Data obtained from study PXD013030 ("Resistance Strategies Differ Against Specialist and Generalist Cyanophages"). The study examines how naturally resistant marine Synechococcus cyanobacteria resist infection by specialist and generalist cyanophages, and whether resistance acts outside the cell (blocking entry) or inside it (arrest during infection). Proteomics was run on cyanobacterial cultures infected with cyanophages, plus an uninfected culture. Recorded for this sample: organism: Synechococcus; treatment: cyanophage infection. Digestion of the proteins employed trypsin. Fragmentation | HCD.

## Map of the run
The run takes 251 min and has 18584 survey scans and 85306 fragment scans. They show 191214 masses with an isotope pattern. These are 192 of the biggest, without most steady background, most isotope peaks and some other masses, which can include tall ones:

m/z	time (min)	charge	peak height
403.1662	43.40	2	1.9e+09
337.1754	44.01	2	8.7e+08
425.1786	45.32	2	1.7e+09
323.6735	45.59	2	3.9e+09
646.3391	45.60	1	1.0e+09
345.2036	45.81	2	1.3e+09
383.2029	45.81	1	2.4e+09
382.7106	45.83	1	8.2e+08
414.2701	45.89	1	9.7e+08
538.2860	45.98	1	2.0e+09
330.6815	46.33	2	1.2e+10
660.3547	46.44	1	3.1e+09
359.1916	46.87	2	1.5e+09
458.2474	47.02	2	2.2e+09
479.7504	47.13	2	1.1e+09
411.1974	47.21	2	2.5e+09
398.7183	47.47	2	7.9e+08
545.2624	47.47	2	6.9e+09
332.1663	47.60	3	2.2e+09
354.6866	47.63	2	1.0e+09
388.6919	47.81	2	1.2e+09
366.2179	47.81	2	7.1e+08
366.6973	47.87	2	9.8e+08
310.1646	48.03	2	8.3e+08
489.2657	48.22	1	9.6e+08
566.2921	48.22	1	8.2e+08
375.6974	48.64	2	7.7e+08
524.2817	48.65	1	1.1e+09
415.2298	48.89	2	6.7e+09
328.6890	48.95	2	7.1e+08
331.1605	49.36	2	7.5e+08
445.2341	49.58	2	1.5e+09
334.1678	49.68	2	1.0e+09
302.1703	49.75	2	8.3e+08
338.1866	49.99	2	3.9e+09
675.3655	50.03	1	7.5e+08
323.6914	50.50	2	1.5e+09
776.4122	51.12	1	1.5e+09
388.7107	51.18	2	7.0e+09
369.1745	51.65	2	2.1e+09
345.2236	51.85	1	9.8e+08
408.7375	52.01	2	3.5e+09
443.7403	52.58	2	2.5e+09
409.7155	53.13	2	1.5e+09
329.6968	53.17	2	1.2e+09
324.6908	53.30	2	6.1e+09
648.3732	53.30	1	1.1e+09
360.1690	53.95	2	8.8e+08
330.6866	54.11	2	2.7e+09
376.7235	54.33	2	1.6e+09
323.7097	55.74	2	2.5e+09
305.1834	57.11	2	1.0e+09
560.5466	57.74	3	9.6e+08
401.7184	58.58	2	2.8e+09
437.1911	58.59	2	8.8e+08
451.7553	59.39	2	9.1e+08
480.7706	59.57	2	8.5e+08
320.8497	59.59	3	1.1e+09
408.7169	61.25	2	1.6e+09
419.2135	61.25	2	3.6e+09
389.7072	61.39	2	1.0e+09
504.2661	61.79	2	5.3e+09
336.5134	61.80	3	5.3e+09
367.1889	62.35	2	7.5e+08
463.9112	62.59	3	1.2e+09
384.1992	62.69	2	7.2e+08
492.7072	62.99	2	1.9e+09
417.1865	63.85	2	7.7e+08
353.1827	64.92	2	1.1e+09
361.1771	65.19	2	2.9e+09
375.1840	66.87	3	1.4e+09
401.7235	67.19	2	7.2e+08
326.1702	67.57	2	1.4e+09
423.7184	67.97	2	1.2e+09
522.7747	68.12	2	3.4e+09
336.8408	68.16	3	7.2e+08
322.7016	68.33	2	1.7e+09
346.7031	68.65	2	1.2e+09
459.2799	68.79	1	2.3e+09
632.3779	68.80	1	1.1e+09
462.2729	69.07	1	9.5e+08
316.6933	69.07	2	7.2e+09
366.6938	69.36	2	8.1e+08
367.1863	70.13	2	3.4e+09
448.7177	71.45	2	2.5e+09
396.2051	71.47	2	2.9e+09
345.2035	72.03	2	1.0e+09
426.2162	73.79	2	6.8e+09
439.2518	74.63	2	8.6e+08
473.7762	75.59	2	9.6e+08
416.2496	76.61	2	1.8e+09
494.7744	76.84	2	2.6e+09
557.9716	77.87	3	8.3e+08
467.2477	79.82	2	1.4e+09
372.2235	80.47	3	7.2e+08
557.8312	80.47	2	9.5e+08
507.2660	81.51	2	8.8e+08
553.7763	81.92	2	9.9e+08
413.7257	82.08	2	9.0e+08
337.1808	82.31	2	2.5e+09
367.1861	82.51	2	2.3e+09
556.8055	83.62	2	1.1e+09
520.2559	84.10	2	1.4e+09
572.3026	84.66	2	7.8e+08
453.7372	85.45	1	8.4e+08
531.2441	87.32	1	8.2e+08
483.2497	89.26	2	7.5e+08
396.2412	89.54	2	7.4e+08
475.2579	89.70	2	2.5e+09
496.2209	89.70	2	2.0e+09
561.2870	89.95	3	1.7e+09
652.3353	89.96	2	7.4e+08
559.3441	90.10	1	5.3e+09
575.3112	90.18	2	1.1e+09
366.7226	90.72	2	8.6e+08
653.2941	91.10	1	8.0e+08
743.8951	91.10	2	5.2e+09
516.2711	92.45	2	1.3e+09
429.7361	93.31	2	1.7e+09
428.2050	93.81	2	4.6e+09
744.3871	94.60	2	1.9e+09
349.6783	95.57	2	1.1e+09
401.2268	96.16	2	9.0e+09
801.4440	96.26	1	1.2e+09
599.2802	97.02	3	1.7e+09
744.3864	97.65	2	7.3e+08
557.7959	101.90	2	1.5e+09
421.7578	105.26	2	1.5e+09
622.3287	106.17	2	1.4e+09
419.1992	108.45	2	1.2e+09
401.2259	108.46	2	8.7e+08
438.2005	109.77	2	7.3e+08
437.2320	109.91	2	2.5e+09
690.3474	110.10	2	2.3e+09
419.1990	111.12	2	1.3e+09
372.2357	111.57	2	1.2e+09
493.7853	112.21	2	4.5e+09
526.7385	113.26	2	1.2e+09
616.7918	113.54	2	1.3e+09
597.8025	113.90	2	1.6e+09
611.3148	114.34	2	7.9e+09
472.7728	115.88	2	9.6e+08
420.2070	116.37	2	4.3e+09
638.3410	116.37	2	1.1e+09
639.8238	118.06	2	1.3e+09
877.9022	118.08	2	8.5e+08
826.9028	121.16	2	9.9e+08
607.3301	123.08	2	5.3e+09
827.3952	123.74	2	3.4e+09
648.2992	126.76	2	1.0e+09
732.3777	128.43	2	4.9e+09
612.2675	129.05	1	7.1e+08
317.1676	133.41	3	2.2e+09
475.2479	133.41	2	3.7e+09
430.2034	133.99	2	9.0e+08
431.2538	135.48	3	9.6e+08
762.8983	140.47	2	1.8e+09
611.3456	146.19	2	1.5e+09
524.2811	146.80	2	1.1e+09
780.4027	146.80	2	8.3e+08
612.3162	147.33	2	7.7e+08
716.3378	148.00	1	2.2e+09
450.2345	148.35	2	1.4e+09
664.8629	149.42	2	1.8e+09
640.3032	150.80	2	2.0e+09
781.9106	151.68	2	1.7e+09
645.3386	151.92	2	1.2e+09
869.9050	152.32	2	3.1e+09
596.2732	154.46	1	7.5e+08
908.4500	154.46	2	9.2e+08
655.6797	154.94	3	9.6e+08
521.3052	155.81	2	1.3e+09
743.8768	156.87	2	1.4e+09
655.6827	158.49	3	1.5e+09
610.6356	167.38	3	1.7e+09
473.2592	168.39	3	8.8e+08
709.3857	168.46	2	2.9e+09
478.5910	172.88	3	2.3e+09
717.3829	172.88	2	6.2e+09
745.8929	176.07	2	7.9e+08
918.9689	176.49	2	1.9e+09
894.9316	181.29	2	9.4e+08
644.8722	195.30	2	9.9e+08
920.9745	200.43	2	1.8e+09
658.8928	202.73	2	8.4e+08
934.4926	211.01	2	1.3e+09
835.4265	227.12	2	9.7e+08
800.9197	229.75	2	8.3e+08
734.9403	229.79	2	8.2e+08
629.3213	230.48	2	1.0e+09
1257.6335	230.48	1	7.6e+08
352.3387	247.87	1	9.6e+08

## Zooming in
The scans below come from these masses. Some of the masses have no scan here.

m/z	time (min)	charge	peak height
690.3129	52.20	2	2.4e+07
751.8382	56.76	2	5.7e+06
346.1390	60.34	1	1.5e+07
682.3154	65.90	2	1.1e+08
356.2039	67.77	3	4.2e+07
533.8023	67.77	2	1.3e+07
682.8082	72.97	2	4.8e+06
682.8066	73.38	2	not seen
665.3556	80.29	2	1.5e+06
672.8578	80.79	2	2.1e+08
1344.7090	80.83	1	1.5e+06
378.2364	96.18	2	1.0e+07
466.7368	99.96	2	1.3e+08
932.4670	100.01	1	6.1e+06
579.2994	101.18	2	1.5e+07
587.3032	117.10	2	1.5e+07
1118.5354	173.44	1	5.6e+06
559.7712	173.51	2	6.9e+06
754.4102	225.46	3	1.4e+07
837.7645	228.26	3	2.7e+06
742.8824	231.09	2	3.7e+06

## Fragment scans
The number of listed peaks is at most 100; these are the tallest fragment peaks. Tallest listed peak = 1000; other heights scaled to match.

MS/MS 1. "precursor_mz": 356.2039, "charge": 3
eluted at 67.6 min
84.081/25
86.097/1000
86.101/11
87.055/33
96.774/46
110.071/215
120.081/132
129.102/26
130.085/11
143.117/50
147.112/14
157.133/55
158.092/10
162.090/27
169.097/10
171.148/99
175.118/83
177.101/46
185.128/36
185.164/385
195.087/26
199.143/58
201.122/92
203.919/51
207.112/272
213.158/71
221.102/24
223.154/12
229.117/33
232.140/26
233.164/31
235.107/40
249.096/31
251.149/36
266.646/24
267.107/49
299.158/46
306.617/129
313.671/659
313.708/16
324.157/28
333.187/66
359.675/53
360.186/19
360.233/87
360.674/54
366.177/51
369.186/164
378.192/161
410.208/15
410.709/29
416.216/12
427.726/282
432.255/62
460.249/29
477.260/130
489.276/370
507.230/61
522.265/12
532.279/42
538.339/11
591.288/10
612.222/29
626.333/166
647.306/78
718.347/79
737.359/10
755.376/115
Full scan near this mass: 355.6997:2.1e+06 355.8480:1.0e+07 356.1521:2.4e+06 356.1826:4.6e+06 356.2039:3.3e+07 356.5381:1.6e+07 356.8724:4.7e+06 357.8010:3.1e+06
Peak annotations: 175.118 (y1 +R), 333.187 (y3 +SA), 432.255 (y4 +V), 489.276 (y5 +G), 626.333 (y6 +H), 313.671 (y6^2), 755.376 (y7 +E), 378.192 (y7^2), 427.726 (y8^2 +V), 477.260 (y9^2 +V), 213.158 (b2 +LV), 158.092 (y1-NH3), 737.359 (y7-H2O), 369.186 (y7-H2O^2), 185.164 (a2), 171.148 (internal-VV-CO), 195.087 (internal-HG), 199.143 (internal-VV), 201.122 (internal-VE-CO), 229.117 (internal-VE), 249.096 (internal-EH-H2O), 267.107 (internal-EH), 366.177 (internal-VEH), 86.097 (L/I immonium), 110.071 (H immonium)
First choice: LVVEHGVSAR, very high, 99%

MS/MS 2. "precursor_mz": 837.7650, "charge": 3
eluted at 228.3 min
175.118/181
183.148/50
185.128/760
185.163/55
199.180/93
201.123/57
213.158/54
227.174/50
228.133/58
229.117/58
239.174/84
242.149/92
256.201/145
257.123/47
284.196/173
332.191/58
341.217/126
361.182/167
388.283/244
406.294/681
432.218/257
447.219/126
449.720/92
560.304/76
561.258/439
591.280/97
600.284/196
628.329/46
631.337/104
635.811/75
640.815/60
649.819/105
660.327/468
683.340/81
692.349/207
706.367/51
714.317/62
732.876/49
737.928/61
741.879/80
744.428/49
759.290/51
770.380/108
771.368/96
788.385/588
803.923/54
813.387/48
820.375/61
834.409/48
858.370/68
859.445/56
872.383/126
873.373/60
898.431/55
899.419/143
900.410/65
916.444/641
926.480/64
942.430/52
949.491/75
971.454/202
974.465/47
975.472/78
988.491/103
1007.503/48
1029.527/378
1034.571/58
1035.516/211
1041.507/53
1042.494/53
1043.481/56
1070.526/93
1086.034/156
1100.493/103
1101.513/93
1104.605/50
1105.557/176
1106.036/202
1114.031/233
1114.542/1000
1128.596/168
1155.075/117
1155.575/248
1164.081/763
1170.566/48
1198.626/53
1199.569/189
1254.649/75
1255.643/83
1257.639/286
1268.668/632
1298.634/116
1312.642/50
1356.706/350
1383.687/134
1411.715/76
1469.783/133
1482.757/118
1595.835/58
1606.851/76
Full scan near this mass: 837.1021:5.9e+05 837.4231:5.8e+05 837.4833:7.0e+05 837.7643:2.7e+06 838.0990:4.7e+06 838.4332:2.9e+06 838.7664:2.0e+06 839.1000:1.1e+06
Peak annotations: 175.118 (y1 +R), 361.182 (y3 +GE), 432.218 (y4 +A), 561.258 (y5 +E), 660.327 (y6 +V), 788.385 (y7 +Q), 916.444 (y8 +Q), 1029.527 (y9 +L), 1128.596 (y10 +V), 1257.639 (y11 +E), 1356.706 (y12 +V), 1469.783 (y13 +I), 1606.851 (y14 +H), 803.923 (y14^2), 949.491 (y16^2 +YQ), 1035.516 (y18^2 +GD), 1086.034 (y19^2 +T), 1114.542 (y20^2 +G), 1164.081 (y21^2 +V), 185.128 (b2 +AI), 284.196 (b3 +V), 341.217 (b4 +G), 1042.494 (b10), 1155.575 (b11 +I), 1254.649 (b12 +V), 1383.687 (b13 +E), 692.349 (b13^2), 1482.757 (b14 +V), 741.879 (b14^2), 1595.835 (b15 +L), 926.480 (b17^2 +QQ), 770.380 (y7-H2O), 898.431 (y8-H2O), 899.419 (y8-NH3), 449.720 (y8-H2O^2), 859.445 (y15-NH3^2), 1106.036 (y20-NH3^2), 1155.075 (y21-H2O^2), 683.340 (b13-H2O^2), 732.876 (b14-H2O^2), 256.201 (a3), 185.163 (internal-IV-CO), 201.123 (internal-VE-CO), 213.158 (internal-IV), 228.133 (internal-QV), 229.117 (internal-VE), 242.149 (internal-LQ), 257.123 (internal-QQ), 1255.643 (b12 13C)
First choice: AIVGTGDYQHIVEVLQQVEAGER, very high, 99%

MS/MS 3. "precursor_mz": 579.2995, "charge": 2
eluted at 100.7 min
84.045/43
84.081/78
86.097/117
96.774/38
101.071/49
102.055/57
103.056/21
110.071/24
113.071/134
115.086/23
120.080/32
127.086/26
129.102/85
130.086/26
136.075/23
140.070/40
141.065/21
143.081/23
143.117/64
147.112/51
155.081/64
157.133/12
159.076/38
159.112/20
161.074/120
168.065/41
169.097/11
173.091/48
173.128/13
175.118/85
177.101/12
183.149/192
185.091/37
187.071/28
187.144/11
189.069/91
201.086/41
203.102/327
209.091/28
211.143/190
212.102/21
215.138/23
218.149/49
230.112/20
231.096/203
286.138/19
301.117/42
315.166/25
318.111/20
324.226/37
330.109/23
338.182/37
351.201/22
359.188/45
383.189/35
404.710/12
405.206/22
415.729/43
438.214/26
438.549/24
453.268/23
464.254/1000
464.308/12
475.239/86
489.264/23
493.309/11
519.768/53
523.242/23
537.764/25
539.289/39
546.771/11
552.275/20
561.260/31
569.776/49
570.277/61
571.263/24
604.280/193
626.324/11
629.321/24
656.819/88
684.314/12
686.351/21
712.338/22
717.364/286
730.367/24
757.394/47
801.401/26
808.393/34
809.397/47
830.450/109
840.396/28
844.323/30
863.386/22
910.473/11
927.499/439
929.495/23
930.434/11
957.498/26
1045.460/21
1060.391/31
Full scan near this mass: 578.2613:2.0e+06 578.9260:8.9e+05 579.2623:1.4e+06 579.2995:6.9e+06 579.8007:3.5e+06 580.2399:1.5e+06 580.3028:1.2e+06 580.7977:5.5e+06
Peak annotations: 175.118 (y1 +R), 338.182 (y2 +Y), 475.239 (y3 +H), 604.280 (y4 +E), 717.364 (y5 +I), 359.188 (y5^2), 830.450 (y6 +L), 415.729 (y6^2), 927.499 (y7 +P), 464.254 (y7^2), 231.096 (b2 +TE), 910.473 (y7-NH3), 519.768 (y8-H2O^2), 203.102 (a2), 183.149 (internal-PL-CO), 211.143 (internal-PL), 324.226 (internal-PLI), 453.268 (internal-EPLI), 84.045 (E-H2O immonium), 86.097 (L/I immonium), 102.055 (E immonium), 110.071 (H immonium), 136.075 (Y immonium)
First choice: TEPLIEHYR, very high, 99%

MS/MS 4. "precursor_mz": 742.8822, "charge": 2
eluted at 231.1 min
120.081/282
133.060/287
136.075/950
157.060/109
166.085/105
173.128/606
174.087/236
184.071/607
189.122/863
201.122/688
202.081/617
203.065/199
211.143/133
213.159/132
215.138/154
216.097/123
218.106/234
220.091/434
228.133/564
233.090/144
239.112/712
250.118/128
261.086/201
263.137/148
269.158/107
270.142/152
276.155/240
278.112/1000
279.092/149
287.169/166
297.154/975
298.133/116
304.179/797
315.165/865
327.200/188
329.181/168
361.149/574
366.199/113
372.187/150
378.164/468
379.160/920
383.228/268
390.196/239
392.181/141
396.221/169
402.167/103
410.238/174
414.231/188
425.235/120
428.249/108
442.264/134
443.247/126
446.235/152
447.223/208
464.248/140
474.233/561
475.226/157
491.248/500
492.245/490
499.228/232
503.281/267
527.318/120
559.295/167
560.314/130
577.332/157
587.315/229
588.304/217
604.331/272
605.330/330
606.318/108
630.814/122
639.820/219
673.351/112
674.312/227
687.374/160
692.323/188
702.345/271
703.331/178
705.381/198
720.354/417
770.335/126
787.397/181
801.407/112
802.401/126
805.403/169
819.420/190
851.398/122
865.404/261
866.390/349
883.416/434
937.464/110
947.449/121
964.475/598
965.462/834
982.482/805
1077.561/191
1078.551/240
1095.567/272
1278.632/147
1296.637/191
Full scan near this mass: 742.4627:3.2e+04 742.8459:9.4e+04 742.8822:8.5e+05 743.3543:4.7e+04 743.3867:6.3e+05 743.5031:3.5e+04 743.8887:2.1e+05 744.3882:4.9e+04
Peak annotations: 189.122 (y2 +LG), 276.155 (y3 +S), 390.196 (y4 +N), 503.281 (y5 +I), 278.112 (b2 +YN), 379.160 (b3 +T), 492.245 (b4 +L), 605.330 (b5 +L), 720.354 (b6 +D), 883.416 (b7 +Y), 982.482 (b8 +V), 1095.567 (b9 +I), 1296.637 (b11 +NS), 372.187 (y4-H2O), 261.086 (b2-NH3), 361.149 (b3-H2O), 474.233 (b4-H2O), 587.315 (b5-H2O), 588.304 (b5-NH3), 702.345 (b6-H2O), 703.331 (b6-NH3), 865.404 (b7-H2O), 866.390 (b7-NH3), 964.475 (b8-H2O), 965.462 (b8-NH3), 1077.561 (b9-H2O), 1078.551 (b9-NH3), 1278.632 (b11-H2O), 250.118 (a2), 464.248 (a4), 577.332 (a5), 173.128 (internal-SL-CO), 174.087 (internal-NS-CO), 184.071 (internal-NS-H2O), 201.122 (internal-SL), 202.081 (internal-NS), 213.159 (internal-VI), 215.138 (internal-TL), 216.097 (internal-NT), 228.133 (internal-IN), 263.137 (internal-YV), 297.154 (internal-INS-H2O), 315.165 (internal-INS), 327.200 (internal-VIN), 329.181 (internal-NTL), 378.164 (internal-DYV), 392.181 (internal-LDY), 414.231 (internal-VINS), 428.249 (internal-INSL), 442.264 (internal-NTLL), 443.247 (internal-TLLD), 491.248 (internal-LDYV), 136.075 (Y immonium)
First choice: YNTLLDYVINSLG, very high, 99%

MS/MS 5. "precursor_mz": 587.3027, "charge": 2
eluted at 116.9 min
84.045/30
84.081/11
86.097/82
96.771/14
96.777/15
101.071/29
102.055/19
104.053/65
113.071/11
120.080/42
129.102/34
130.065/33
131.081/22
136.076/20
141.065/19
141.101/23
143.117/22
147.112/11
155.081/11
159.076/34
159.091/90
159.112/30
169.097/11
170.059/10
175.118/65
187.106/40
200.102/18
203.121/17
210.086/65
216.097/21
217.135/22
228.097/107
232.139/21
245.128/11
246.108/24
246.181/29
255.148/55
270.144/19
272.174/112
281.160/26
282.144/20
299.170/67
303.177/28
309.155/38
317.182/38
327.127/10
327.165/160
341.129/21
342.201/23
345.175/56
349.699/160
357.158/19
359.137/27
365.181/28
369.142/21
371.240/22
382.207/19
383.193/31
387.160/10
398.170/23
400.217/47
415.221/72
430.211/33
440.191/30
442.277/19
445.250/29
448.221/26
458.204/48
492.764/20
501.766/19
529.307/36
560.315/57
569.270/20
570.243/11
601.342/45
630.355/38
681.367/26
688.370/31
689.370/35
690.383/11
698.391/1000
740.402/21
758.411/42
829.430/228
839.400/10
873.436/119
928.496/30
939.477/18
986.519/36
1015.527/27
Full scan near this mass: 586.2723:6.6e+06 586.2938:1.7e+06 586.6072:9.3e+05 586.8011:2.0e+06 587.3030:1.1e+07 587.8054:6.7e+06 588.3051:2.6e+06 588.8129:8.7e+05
Peak annotations: 175.118 (y1 +R), 232.139 (y2 +G), 445.250 (y4 +NV), 601.342 (y6 +GV), 698.391 (y7 +P), 349.699 (y7^2), 829.430 (y8 +M), 415.221 (y8^2), 928.496 (y9 +V), 1015.527 (y10 +S), 159.076 (b2 +GT), 246.108 (b3 +S), 345.175 (b4 +V), 681.367 (y7-NH3), 141.065 (b2-H2O), 228.097 (b3-H2O), 327.165 (b4-H2O), 458.204 (b5-H2O), 131.081 (a2), 317.182 (a4), 155.081 (internal-PG), 159.112 (internal-SV-CO), 169.097 (internal-SV-H2O), 187.106 (internal-SV), 104.053 (M immonium)
First choice: GTSVMPGVNVGR, very high, 99%

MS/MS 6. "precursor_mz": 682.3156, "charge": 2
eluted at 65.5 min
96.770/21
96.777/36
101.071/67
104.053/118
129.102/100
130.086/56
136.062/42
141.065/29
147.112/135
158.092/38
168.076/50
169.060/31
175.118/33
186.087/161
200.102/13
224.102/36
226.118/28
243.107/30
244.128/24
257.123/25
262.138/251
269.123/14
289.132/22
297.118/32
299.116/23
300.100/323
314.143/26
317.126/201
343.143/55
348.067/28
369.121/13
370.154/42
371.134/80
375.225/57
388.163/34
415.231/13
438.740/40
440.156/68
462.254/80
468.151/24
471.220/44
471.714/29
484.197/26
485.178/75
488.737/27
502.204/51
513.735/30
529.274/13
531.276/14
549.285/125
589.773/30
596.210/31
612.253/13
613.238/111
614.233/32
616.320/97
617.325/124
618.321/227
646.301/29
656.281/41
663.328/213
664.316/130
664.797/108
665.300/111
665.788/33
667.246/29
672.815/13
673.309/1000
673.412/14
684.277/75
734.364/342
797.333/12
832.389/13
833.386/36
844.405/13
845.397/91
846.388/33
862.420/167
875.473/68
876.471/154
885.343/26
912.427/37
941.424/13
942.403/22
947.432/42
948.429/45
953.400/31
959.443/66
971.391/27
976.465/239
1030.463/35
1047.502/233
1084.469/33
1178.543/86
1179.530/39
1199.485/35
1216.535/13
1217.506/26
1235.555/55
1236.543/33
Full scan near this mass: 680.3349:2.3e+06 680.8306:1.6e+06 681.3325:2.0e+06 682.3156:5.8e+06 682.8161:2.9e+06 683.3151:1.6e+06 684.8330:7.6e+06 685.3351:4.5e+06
Peak annotations: 147.112 (y1 +K), 262.138 (y2 +D), 375.225 (y3 +I), 462.254 (y4 +S), 549.285 (y5 +S), 663.328 (y6 +N), 734.364 (y7 +A), 862.420 (y8 +Q), 976.465 (y9 +N), 488.737 (y9^2), 1047.502 (y10 +A), 1178.543 (y11 +M), 589.773 (y11^2), 1235.555 (y12 +G), 186.087 (b2 +QG), 317.126 (b3 +M), 388.163 (b4 +A), 502.204 (b5 +N), 1217.506 (b12), 129.102 (y1-H2O), 130.086 (y1-NH3), 244.128 (y2-H2O), 531.276 (y5-H2O), 646.301 (y6-NH3), 844.405 (y8-H2O), 845.397 (y8-NH3), 959.443 (y9-NH3), 168.076 (b2-H2O), 169.060 (b2-NH3), 299.116 (b3-H2O), 300.100 (b3-NH3), 370.154 (b4-H2O), 371.134 (b4-NH3), 484.197 (b5-H2O), 485.178 (b5-NH3), 612.253 (b6-H2O), 613.238 (b6-NH3), 684.277 (b7-NH3), 797.333 (b8-H2O), 885.343 (b9-NH3), 971.391 (b10-H2O), 1084.469 (b11-H2O), 101.071 (a1), 158.092 (a2), 289.132 (a3), 673.309 (precursor-H2O^2), 200.102 (internal-QA), 243.107 (internal-NQ), 314.143 (internal-ANQ), 104.053 (M immonium)
First choice: QGMANQANSSIDK, very high, 99%

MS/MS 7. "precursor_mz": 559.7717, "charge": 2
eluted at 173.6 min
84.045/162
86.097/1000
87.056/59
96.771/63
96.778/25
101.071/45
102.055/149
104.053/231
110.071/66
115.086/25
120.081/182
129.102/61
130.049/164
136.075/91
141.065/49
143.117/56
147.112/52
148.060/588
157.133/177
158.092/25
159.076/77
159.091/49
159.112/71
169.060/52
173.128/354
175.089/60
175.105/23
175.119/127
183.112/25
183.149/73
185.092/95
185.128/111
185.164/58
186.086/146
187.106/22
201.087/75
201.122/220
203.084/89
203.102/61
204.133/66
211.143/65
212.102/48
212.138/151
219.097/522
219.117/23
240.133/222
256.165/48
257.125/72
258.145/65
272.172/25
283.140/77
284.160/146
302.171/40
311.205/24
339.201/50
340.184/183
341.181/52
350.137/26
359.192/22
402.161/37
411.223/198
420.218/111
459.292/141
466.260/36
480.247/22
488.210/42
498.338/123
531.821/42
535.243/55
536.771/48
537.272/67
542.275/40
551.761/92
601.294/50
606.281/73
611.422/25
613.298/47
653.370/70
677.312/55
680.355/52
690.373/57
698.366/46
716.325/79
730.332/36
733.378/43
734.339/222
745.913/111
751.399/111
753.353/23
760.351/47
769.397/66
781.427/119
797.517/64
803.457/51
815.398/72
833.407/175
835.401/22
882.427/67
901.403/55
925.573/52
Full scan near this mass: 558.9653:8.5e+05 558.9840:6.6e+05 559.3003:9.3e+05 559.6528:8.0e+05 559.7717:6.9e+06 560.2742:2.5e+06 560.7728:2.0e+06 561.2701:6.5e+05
Peak annotations: 148.060 (y1 +E), 219.097 (y2 +A), 350.137 (y3 +M), 760.351 (y7), 201.122 (b2 +SL), 258.145 (b3 +G), 359.192 (b4 +T), 698.366 (b7 +PLE), 130.049 (y1-H2O), 201.087 (y2-H2O), 183.112 (b2-H2O), 240.133 (b3-H2O), 341.181 (b4-H2O), 680.355 (b7-H2O), 751.399 (b8-H2O), 882.427 (b9-H2O), 173.128 (a2), 340.184 (internal-PLE), 411.223 (internal-PLEA), 613.298 (internal-PLEAMA), 84.045 (E-H2O immonium), 86.097 (L/I immonium), 102.055 (E immonium), 104.053 (M immonium)
First choice: SLGTPLEAMAE, very high, 99%

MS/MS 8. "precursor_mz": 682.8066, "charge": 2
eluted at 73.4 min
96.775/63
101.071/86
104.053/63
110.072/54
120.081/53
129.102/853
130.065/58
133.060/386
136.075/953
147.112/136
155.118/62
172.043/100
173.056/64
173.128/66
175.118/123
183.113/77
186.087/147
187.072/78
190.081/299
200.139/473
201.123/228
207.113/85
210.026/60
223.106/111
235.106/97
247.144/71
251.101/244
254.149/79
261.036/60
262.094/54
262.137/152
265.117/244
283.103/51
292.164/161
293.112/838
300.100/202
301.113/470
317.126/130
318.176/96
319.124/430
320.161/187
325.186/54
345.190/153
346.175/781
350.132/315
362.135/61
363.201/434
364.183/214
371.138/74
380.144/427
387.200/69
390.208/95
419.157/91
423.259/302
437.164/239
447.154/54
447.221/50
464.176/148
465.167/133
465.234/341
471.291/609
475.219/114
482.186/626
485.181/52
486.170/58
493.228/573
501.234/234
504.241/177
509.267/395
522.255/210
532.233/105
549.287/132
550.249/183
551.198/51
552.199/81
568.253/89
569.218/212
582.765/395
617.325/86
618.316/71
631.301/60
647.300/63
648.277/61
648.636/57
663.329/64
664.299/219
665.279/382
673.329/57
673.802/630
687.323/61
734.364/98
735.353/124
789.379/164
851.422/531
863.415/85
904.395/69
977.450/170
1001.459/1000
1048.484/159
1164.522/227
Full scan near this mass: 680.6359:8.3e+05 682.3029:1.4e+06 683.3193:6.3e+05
Peak annotations: 147.112 (y1 +K), 262.137 (y2 +D), 549.287 (y5 +SSI), 663.329 (y6 +N), 734.364 (y7 +A), 977.450 (y9 +N[Deamidated]Q), 1048.484 (y10 +A), 186.087 (b2 +QG), 317.126 (b3 +M), 129.102 (y1-H2O), 300.100 (b3-NH3), 371.138 (b4-NH3), 485.181 (b5-H2O), 101.071 (a1), 673.802 (precursor-H2O^2), 104.053 (M immonium)
First choice: QGMAN[Deamidated]QANSSIDK, low, 45%; alternatively QGMANQ[Deamidated]ANSSIDK, very low, 30%; alternatively QGMANQAN[Deamidated]SSIDK, very low, 15%
The site of the modification is ambiguous.

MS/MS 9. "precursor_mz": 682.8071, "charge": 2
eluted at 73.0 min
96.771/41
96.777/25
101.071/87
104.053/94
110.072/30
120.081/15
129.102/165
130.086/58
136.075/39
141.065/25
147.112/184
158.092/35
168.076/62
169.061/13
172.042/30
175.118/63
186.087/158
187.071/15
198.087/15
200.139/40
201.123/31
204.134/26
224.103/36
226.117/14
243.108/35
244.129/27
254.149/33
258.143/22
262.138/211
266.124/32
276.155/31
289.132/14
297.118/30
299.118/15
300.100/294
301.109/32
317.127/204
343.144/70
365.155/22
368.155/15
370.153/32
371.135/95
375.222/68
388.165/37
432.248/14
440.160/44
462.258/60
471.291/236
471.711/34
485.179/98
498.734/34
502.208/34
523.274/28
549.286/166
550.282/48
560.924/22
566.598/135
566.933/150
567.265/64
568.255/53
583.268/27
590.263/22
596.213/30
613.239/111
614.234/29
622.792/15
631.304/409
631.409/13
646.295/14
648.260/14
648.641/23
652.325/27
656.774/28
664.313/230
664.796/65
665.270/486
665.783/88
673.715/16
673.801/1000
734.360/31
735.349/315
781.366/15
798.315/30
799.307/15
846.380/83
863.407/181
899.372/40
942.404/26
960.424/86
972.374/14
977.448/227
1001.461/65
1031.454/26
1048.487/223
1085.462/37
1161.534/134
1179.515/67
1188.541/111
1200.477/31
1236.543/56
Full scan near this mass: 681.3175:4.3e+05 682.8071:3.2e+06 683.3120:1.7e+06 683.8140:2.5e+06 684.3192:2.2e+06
Against scan 6, the neutral mass is about 0.98 Da heavier. Shared peaks include scan 6's b3, b4, b5, y1, y2, y3, y4 and y5. Shifted by that mass: that scan's y6 to 664.313, y7 to 735.349, y8 to 863.407, y9 to 977.448, y10 to 1048.487.
Peak annotations: 147.112 (y1 +K), 262.138 (y2 +D), 375.222 (y3 +I), 462.258 (y4 +S), 549.286 (y5 +S), 664.313 (y6 +N[Deamidated]), 735.349 (y7 +A), 863.407 (y8 +Q), 977.448 (y9 +N), 1048.487 (y10 +A), 1179.515 (y11 +M), 590.263 (y11^2), 1236.543 (y12 +G), 186.087 (b2 +QG), 317.127 (b3 +M), 388.165 (b4 +A), 502.208 (b5 +N), 129.102 (y1-H2O), 130.086 (y1-NH3), 244.129 (y2-H2O), 646.295 (y6-H2O), 846.380 (y8-NH3), 960.424 (y9-NH3), 1031.454 (y10-NH3), 168.076 (b2-H2O), 169.061 (b2-NH3), 299.118 (b3-H2O), 300.100 (b3-NH3), 370.153 (b4-H2O), 371.135 (b4-NH3), 485.179 (b5-NH3), 613.239 (b6-NH3), 798.315 (b8-H2O), 799.307 (b8-NH3), 972.374 (b10-H2O), 1085.462 (b11-H2O), 1200.477 (b12-H2O), 101.071 (a1), 158.092 (a2), 289.132 (a3), 673.801 (precursor-H2O^2), 187.071 (internal-AN[Deamidated]), 201.123 (internal-SI), 243.108 (internal-NQ), 104.053 (M immonium)
First choice: QGMANQAN[Deamidated]SSIDK, very high, 99%

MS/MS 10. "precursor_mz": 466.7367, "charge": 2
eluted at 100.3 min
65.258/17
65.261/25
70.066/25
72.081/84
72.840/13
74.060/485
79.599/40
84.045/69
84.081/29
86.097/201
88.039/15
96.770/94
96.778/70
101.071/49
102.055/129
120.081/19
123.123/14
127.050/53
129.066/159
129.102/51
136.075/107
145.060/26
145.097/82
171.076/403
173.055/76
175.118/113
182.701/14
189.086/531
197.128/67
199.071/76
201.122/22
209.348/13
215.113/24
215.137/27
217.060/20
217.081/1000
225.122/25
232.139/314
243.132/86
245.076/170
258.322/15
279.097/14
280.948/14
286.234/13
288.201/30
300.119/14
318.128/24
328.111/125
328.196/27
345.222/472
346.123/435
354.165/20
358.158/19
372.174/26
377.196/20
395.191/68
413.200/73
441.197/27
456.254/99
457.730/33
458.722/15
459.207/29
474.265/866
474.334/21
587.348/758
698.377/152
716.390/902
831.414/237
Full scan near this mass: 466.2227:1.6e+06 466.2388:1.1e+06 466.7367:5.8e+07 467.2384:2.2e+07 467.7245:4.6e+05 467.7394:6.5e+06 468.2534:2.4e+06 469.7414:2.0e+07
Peak annotations: 175.118 (y1 +R), 232.139 (y2 +G), 345.222 (y3 +I), 474.265 (y4 +E), 587.348 (y5 +L), 716.390 (y6 +E), 831.414 (y7 +D), 217.081 (b2 +TD), 346.123 (b3 +E), 459.207 (b4 +L), 215.113 (y2-NH3), 328.196 (y3-NH3), 456.254 (y4-H2O), 698.377 (y6-H2O), 199.071 (b2-H2O), 328.111 (b3-H2O), 441.197 (b4-H2O), 74.060 (a1), 189.086 (a2), 318.128 (a3), 457.730 (precursor-H2O^2), 215.137 (internal-EL-CO), 225.122 (internal-EL-H2O), 243.132 (internal-EL), 245.076 (internal-DE), 354.165 (internal-ELE-H2O), 358.158 (internal-DEL), 372.174 (internal-ELE), 84.045 (E-H2O immonium), 86.097 (L/I immonium), 88.039 (D immonium), 102.055 (E immonium)
First choice: TDELEIGR, very high, 99%

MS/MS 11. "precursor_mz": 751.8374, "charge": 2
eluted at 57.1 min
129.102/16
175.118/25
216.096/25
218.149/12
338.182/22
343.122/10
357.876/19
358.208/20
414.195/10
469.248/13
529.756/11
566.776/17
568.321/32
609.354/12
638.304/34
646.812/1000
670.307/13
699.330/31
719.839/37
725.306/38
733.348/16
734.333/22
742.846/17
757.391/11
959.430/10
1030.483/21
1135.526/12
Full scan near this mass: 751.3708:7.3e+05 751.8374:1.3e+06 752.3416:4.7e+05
Peak annotations: none made
First choice: unidentified

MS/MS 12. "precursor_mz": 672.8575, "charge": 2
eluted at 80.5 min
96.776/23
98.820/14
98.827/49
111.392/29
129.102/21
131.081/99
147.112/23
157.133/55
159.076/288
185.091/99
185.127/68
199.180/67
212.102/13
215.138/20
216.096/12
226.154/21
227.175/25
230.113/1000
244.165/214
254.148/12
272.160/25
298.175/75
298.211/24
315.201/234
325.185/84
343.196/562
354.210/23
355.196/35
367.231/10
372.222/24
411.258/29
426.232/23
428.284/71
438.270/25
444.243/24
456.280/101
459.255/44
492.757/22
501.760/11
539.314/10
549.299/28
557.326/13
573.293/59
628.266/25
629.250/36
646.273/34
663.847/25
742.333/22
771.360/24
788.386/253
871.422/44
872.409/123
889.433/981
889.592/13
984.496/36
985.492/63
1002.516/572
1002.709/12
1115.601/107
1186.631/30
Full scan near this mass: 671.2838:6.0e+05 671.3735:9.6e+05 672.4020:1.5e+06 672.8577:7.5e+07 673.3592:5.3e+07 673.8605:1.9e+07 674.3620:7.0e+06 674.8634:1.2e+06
Peak annotations: 147.112 (y1 +K), 244.165 (y2 +P), 372.222 (y3 +Q), 459.255 (y4 +S), 573.293 (y5 +N), 788.386 (y7 +NT), 889.433 (y8 +T), 1002.516 (y9 +I), 501.760 (y9^2), 1115.601 (y10 +L), 1186.631 (y11 +A), 159.076 (b2 +SA), 230.113 (b3 +A), 343.196 (b4 +L), 456.280 (b5 +I), 557.326 (b6 +T), 129.102 (y1-H2O), 226.154 (y2-H2O), 354.210 (y3-H2O), 355.196 (y3-NH3), 771.360 (y7-NH3), 871.422 (y8-H2O), 872.409 (y8-NH3), 985.492 (y9-NH3), 492.757 (y9-H2O^2), 549.299 (y10-H2O^2), 212.102 (b3-H2O), 325.185 (b4-H2O), 438.270 (b5-H2O), 539.314 (b6-H2O), 131.081 (a2), 315.201 (a4), 428.284 (a5), 663.847 (precursor-H2O^2), 157.133 (internal-AL-CO), 185.127 (internal-AL), 199.180 (internal-LI-CO), 215.138 (internal-IT), 216.096 (internal-TN), 227.175 (internal-LI), 298.211 (internal-ALI)
First choice: SAALITNTNSQPK, very high, 99%

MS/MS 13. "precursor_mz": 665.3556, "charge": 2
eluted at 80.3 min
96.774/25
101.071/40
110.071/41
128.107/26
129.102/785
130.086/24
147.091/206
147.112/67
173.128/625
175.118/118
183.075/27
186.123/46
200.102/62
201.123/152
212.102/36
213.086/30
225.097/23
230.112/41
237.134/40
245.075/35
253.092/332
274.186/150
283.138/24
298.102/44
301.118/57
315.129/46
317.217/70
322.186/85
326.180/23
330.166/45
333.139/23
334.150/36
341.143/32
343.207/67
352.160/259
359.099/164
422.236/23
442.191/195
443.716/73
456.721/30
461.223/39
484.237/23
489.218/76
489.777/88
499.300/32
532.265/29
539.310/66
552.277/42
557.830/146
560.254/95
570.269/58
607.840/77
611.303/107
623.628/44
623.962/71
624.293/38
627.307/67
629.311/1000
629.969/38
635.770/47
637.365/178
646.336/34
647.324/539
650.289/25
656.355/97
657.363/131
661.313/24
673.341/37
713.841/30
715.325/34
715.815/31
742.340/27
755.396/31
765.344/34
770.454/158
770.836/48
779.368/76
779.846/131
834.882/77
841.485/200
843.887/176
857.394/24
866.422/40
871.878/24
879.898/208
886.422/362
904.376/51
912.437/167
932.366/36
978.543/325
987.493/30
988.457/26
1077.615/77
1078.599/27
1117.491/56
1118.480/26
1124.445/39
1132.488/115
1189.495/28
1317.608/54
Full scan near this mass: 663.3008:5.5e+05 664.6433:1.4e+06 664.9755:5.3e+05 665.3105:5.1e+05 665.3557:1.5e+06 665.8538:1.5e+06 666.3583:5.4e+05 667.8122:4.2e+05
Peak annotations: 175.118 (y1 +R), 343.207 (y3 +PA), 499.300 (y5 +GV), 657.363 (y7 +SA), 770.454 (y8 +L), 841.485 (y9 +A), 978.543 (y10 +H), 489.777 (y10^2), 1077.615 (y11 +V), 539.310 (y11^2), 607.840 (y12^2 +H), 253.092 (b2 +DH), 352.160 (b3 +V), 489.218 (b4 +H), 560.254 (b5 +A), 673.341 (b6 +L), 987.493 (b10), 326.180 (y3-NH3), 334.150 (b3-H2O), 225.097 (a2), 461.223 (a4), 532.265 (a5), 656.355 (precursor-H2O^2), 322.186 (internal-HAL), 110.071 (H immonium)
First choice: DHVHALSAGVPAR, very high, 99%

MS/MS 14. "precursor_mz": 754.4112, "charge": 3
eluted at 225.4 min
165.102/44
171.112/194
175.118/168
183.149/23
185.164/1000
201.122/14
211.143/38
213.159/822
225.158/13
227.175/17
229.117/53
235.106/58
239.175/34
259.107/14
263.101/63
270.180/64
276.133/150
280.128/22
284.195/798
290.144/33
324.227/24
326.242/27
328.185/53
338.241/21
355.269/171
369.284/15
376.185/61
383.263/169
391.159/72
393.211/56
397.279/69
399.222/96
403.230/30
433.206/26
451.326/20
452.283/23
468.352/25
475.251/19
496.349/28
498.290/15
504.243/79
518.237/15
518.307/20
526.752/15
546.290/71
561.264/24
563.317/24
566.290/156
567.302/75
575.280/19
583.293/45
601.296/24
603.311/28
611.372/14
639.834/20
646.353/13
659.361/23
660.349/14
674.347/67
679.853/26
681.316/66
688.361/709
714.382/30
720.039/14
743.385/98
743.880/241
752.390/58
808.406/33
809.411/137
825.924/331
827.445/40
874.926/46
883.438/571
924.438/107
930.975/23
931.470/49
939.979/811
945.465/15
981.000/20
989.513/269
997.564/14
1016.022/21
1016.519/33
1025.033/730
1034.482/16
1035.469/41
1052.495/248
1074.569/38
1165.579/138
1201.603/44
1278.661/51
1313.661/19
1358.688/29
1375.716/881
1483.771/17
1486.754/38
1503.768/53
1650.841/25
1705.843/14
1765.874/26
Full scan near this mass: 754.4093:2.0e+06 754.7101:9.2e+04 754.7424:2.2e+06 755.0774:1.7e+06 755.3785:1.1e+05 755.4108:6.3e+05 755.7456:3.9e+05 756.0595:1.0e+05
Peak annotations: none made
First choice: no peptide assigned

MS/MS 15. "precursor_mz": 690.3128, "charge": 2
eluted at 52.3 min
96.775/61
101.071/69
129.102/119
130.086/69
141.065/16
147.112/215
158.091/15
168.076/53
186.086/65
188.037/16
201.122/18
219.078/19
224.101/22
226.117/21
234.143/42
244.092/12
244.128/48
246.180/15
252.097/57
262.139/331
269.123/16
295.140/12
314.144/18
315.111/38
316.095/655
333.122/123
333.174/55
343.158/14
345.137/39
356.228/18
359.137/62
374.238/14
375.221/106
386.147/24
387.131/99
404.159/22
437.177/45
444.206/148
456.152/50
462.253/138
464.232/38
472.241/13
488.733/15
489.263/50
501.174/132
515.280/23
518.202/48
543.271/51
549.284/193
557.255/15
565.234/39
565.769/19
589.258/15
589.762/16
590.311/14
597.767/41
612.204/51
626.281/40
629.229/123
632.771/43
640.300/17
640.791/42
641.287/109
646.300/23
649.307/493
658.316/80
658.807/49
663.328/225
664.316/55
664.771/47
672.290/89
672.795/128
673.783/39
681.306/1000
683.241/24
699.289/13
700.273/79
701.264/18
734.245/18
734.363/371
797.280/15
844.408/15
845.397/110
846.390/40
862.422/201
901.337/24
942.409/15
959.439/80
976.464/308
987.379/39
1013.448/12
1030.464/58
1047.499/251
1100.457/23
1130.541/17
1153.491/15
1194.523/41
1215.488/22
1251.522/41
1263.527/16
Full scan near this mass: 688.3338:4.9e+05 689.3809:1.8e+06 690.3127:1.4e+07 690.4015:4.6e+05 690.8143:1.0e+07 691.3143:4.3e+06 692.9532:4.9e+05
Compared with scan 6, this peptide measures about 15.99 Da heavier. The peaks in common include that scan's y4, y5, y6, y7, y8, y9, y9^2 and y10. Moved by the same mass, divided by the ion's charge: that scan's b3 to 333.122, b4 to 404.159, b5 to 518.202, y11 to 1194.523, y11^2 to 597.767.
Peak annotations: 147.112 (y1 +K), 262.139 (y2 +D), 375.221 (y3 +I), 462.253 (y4 +S), 549.284 (y5 +S), 663.328 (y6 +N), 734.363 (y7 +A), 862.422 (y8 +Q), 976.464 (y9 +N), 488.733 (y9^2), 1047.499 (y10 +A), 1194.523 (y11 +M[Oxidation]), 597.767 (y11^2), 626.281 (y12^2 +G), 186.086 (b2 +QG), 333.122 (b3 +M[Oxidation]), 404.159 (b4 +A), 518.202 (b5 +N), 129.102 (y1-H2O), 130.086 (y1-NH3), 244.128 (y2-H2O), 646.300 (y6-NH3), 844.408 (y8-H2O), 845.397 (y8-NH3), 959.439 (y9-NH3), 1030.464 (y10-NH3), 1130.541 (y11-CH4SO), 565.769 (y11-CH4SO^2), 589.258 (y11-NH3^2), 168.076 (b2-H2O), 269.123 (b3-CH4SO), 315.111 (b3-H2O), 316.095 (b3-NH3), 386.147 (b4-H2O), 387.131 (b4-NH3), 501.174 (b5-NH3), 629.229 (b6-NH3), 699.289 (b7-H2O), 700.273 (b7-NH3), 901.337 (b9-NH3), 987.379 (b10-H2O), 1215.488 (b12-H2O), 101.071 (a1), 158.091 (a2), 681.306 (precursor-H2O^2), 201.122 (internal-SI), 219.078 (internal-M[Oxidation]A), 314.144 (internal-ANQ), 589.762 (y11-NH3^2 13C)
First choice: QGM[Oxidation]ANQANSSIDK, very high, 99%

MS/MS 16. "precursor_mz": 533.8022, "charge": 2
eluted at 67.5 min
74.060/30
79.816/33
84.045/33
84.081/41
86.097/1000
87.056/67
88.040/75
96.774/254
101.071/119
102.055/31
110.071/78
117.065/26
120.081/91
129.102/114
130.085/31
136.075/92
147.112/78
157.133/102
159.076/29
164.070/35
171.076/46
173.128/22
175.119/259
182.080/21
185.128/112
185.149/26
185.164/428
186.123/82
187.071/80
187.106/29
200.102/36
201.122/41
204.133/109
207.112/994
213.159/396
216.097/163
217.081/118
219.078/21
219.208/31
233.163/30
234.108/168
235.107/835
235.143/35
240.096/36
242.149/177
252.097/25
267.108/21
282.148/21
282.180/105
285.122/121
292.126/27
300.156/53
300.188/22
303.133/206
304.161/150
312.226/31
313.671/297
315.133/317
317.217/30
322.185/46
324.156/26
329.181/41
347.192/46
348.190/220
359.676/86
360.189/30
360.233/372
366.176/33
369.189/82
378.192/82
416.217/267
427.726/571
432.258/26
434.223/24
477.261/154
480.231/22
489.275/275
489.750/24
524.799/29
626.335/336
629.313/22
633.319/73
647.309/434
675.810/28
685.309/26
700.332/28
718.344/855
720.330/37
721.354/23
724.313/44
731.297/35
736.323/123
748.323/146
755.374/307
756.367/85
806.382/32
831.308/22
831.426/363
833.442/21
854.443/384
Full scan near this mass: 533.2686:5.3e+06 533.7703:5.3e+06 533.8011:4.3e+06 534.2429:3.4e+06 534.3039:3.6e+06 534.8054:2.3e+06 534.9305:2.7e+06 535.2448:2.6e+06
The same neutral mass as scan 1, in a different charge state and at about the same time. The peaks in common include scan 1's y4, y5, y6, y6^2, y7, y7^2, y8^2 and y9^2.
Peak annotations: 175.119 (y1 +R), 432.258 (y4 +VSA), 489.275 (y5 +G), 626.335 (y6 +H), 313.671 (y6^2), 755.374 (y7 +E), 378.192 (y7^2), 854.443 (y8 +V), 427.726 (y8^2), 477.261 (y9^2 +V), 213.159 (b2 +LV), 312.226 (b3 +V), 369.189 (y7-H2O^2), 185.164 (a2), 524.799 (precursor-H2O^2), 366.176 (internal-VEH), 84.045 (E-H2O immonium), 86.097 (L/I immonium), 102.055 (E immonium), 110.071 (H immonium)
First choice: LVVEHGVSAR, very high, 99%

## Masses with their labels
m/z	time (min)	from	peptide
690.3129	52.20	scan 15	QGM[Oxidation]ANQANSSIDK
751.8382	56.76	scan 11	unassigned
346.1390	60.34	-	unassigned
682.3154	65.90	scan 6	QGMANQANSSIDK
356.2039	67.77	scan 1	LVVEHGVSAR
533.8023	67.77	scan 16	LVVEHGVSAR
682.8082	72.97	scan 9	QGMANQAN[Deamidated]SSIDK
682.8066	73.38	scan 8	QGMAN[Deamidated]QANSSIDK (site uncertain)
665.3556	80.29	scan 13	DHVHALSAGVPAR
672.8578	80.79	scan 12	SAALITNTNSQPK
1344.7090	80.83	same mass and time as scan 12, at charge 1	SAALITNTNSQPK
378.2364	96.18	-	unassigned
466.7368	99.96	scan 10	TDELEIGR
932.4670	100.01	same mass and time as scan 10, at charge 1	TDELEIGR
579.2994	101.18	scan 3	TEPLIEHYR
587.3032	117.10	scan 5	GTSVMPGVNVGR
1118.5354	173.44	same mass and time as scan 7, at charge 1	SLGTPLEAMAE
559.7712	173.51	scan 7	SLGTPLEAMAE
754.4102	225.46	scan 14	unassigned
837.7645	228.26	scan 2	AIVGTGDYQHIVEVLQQVEAGER
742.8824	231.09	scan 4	YNTLLDYVINSLG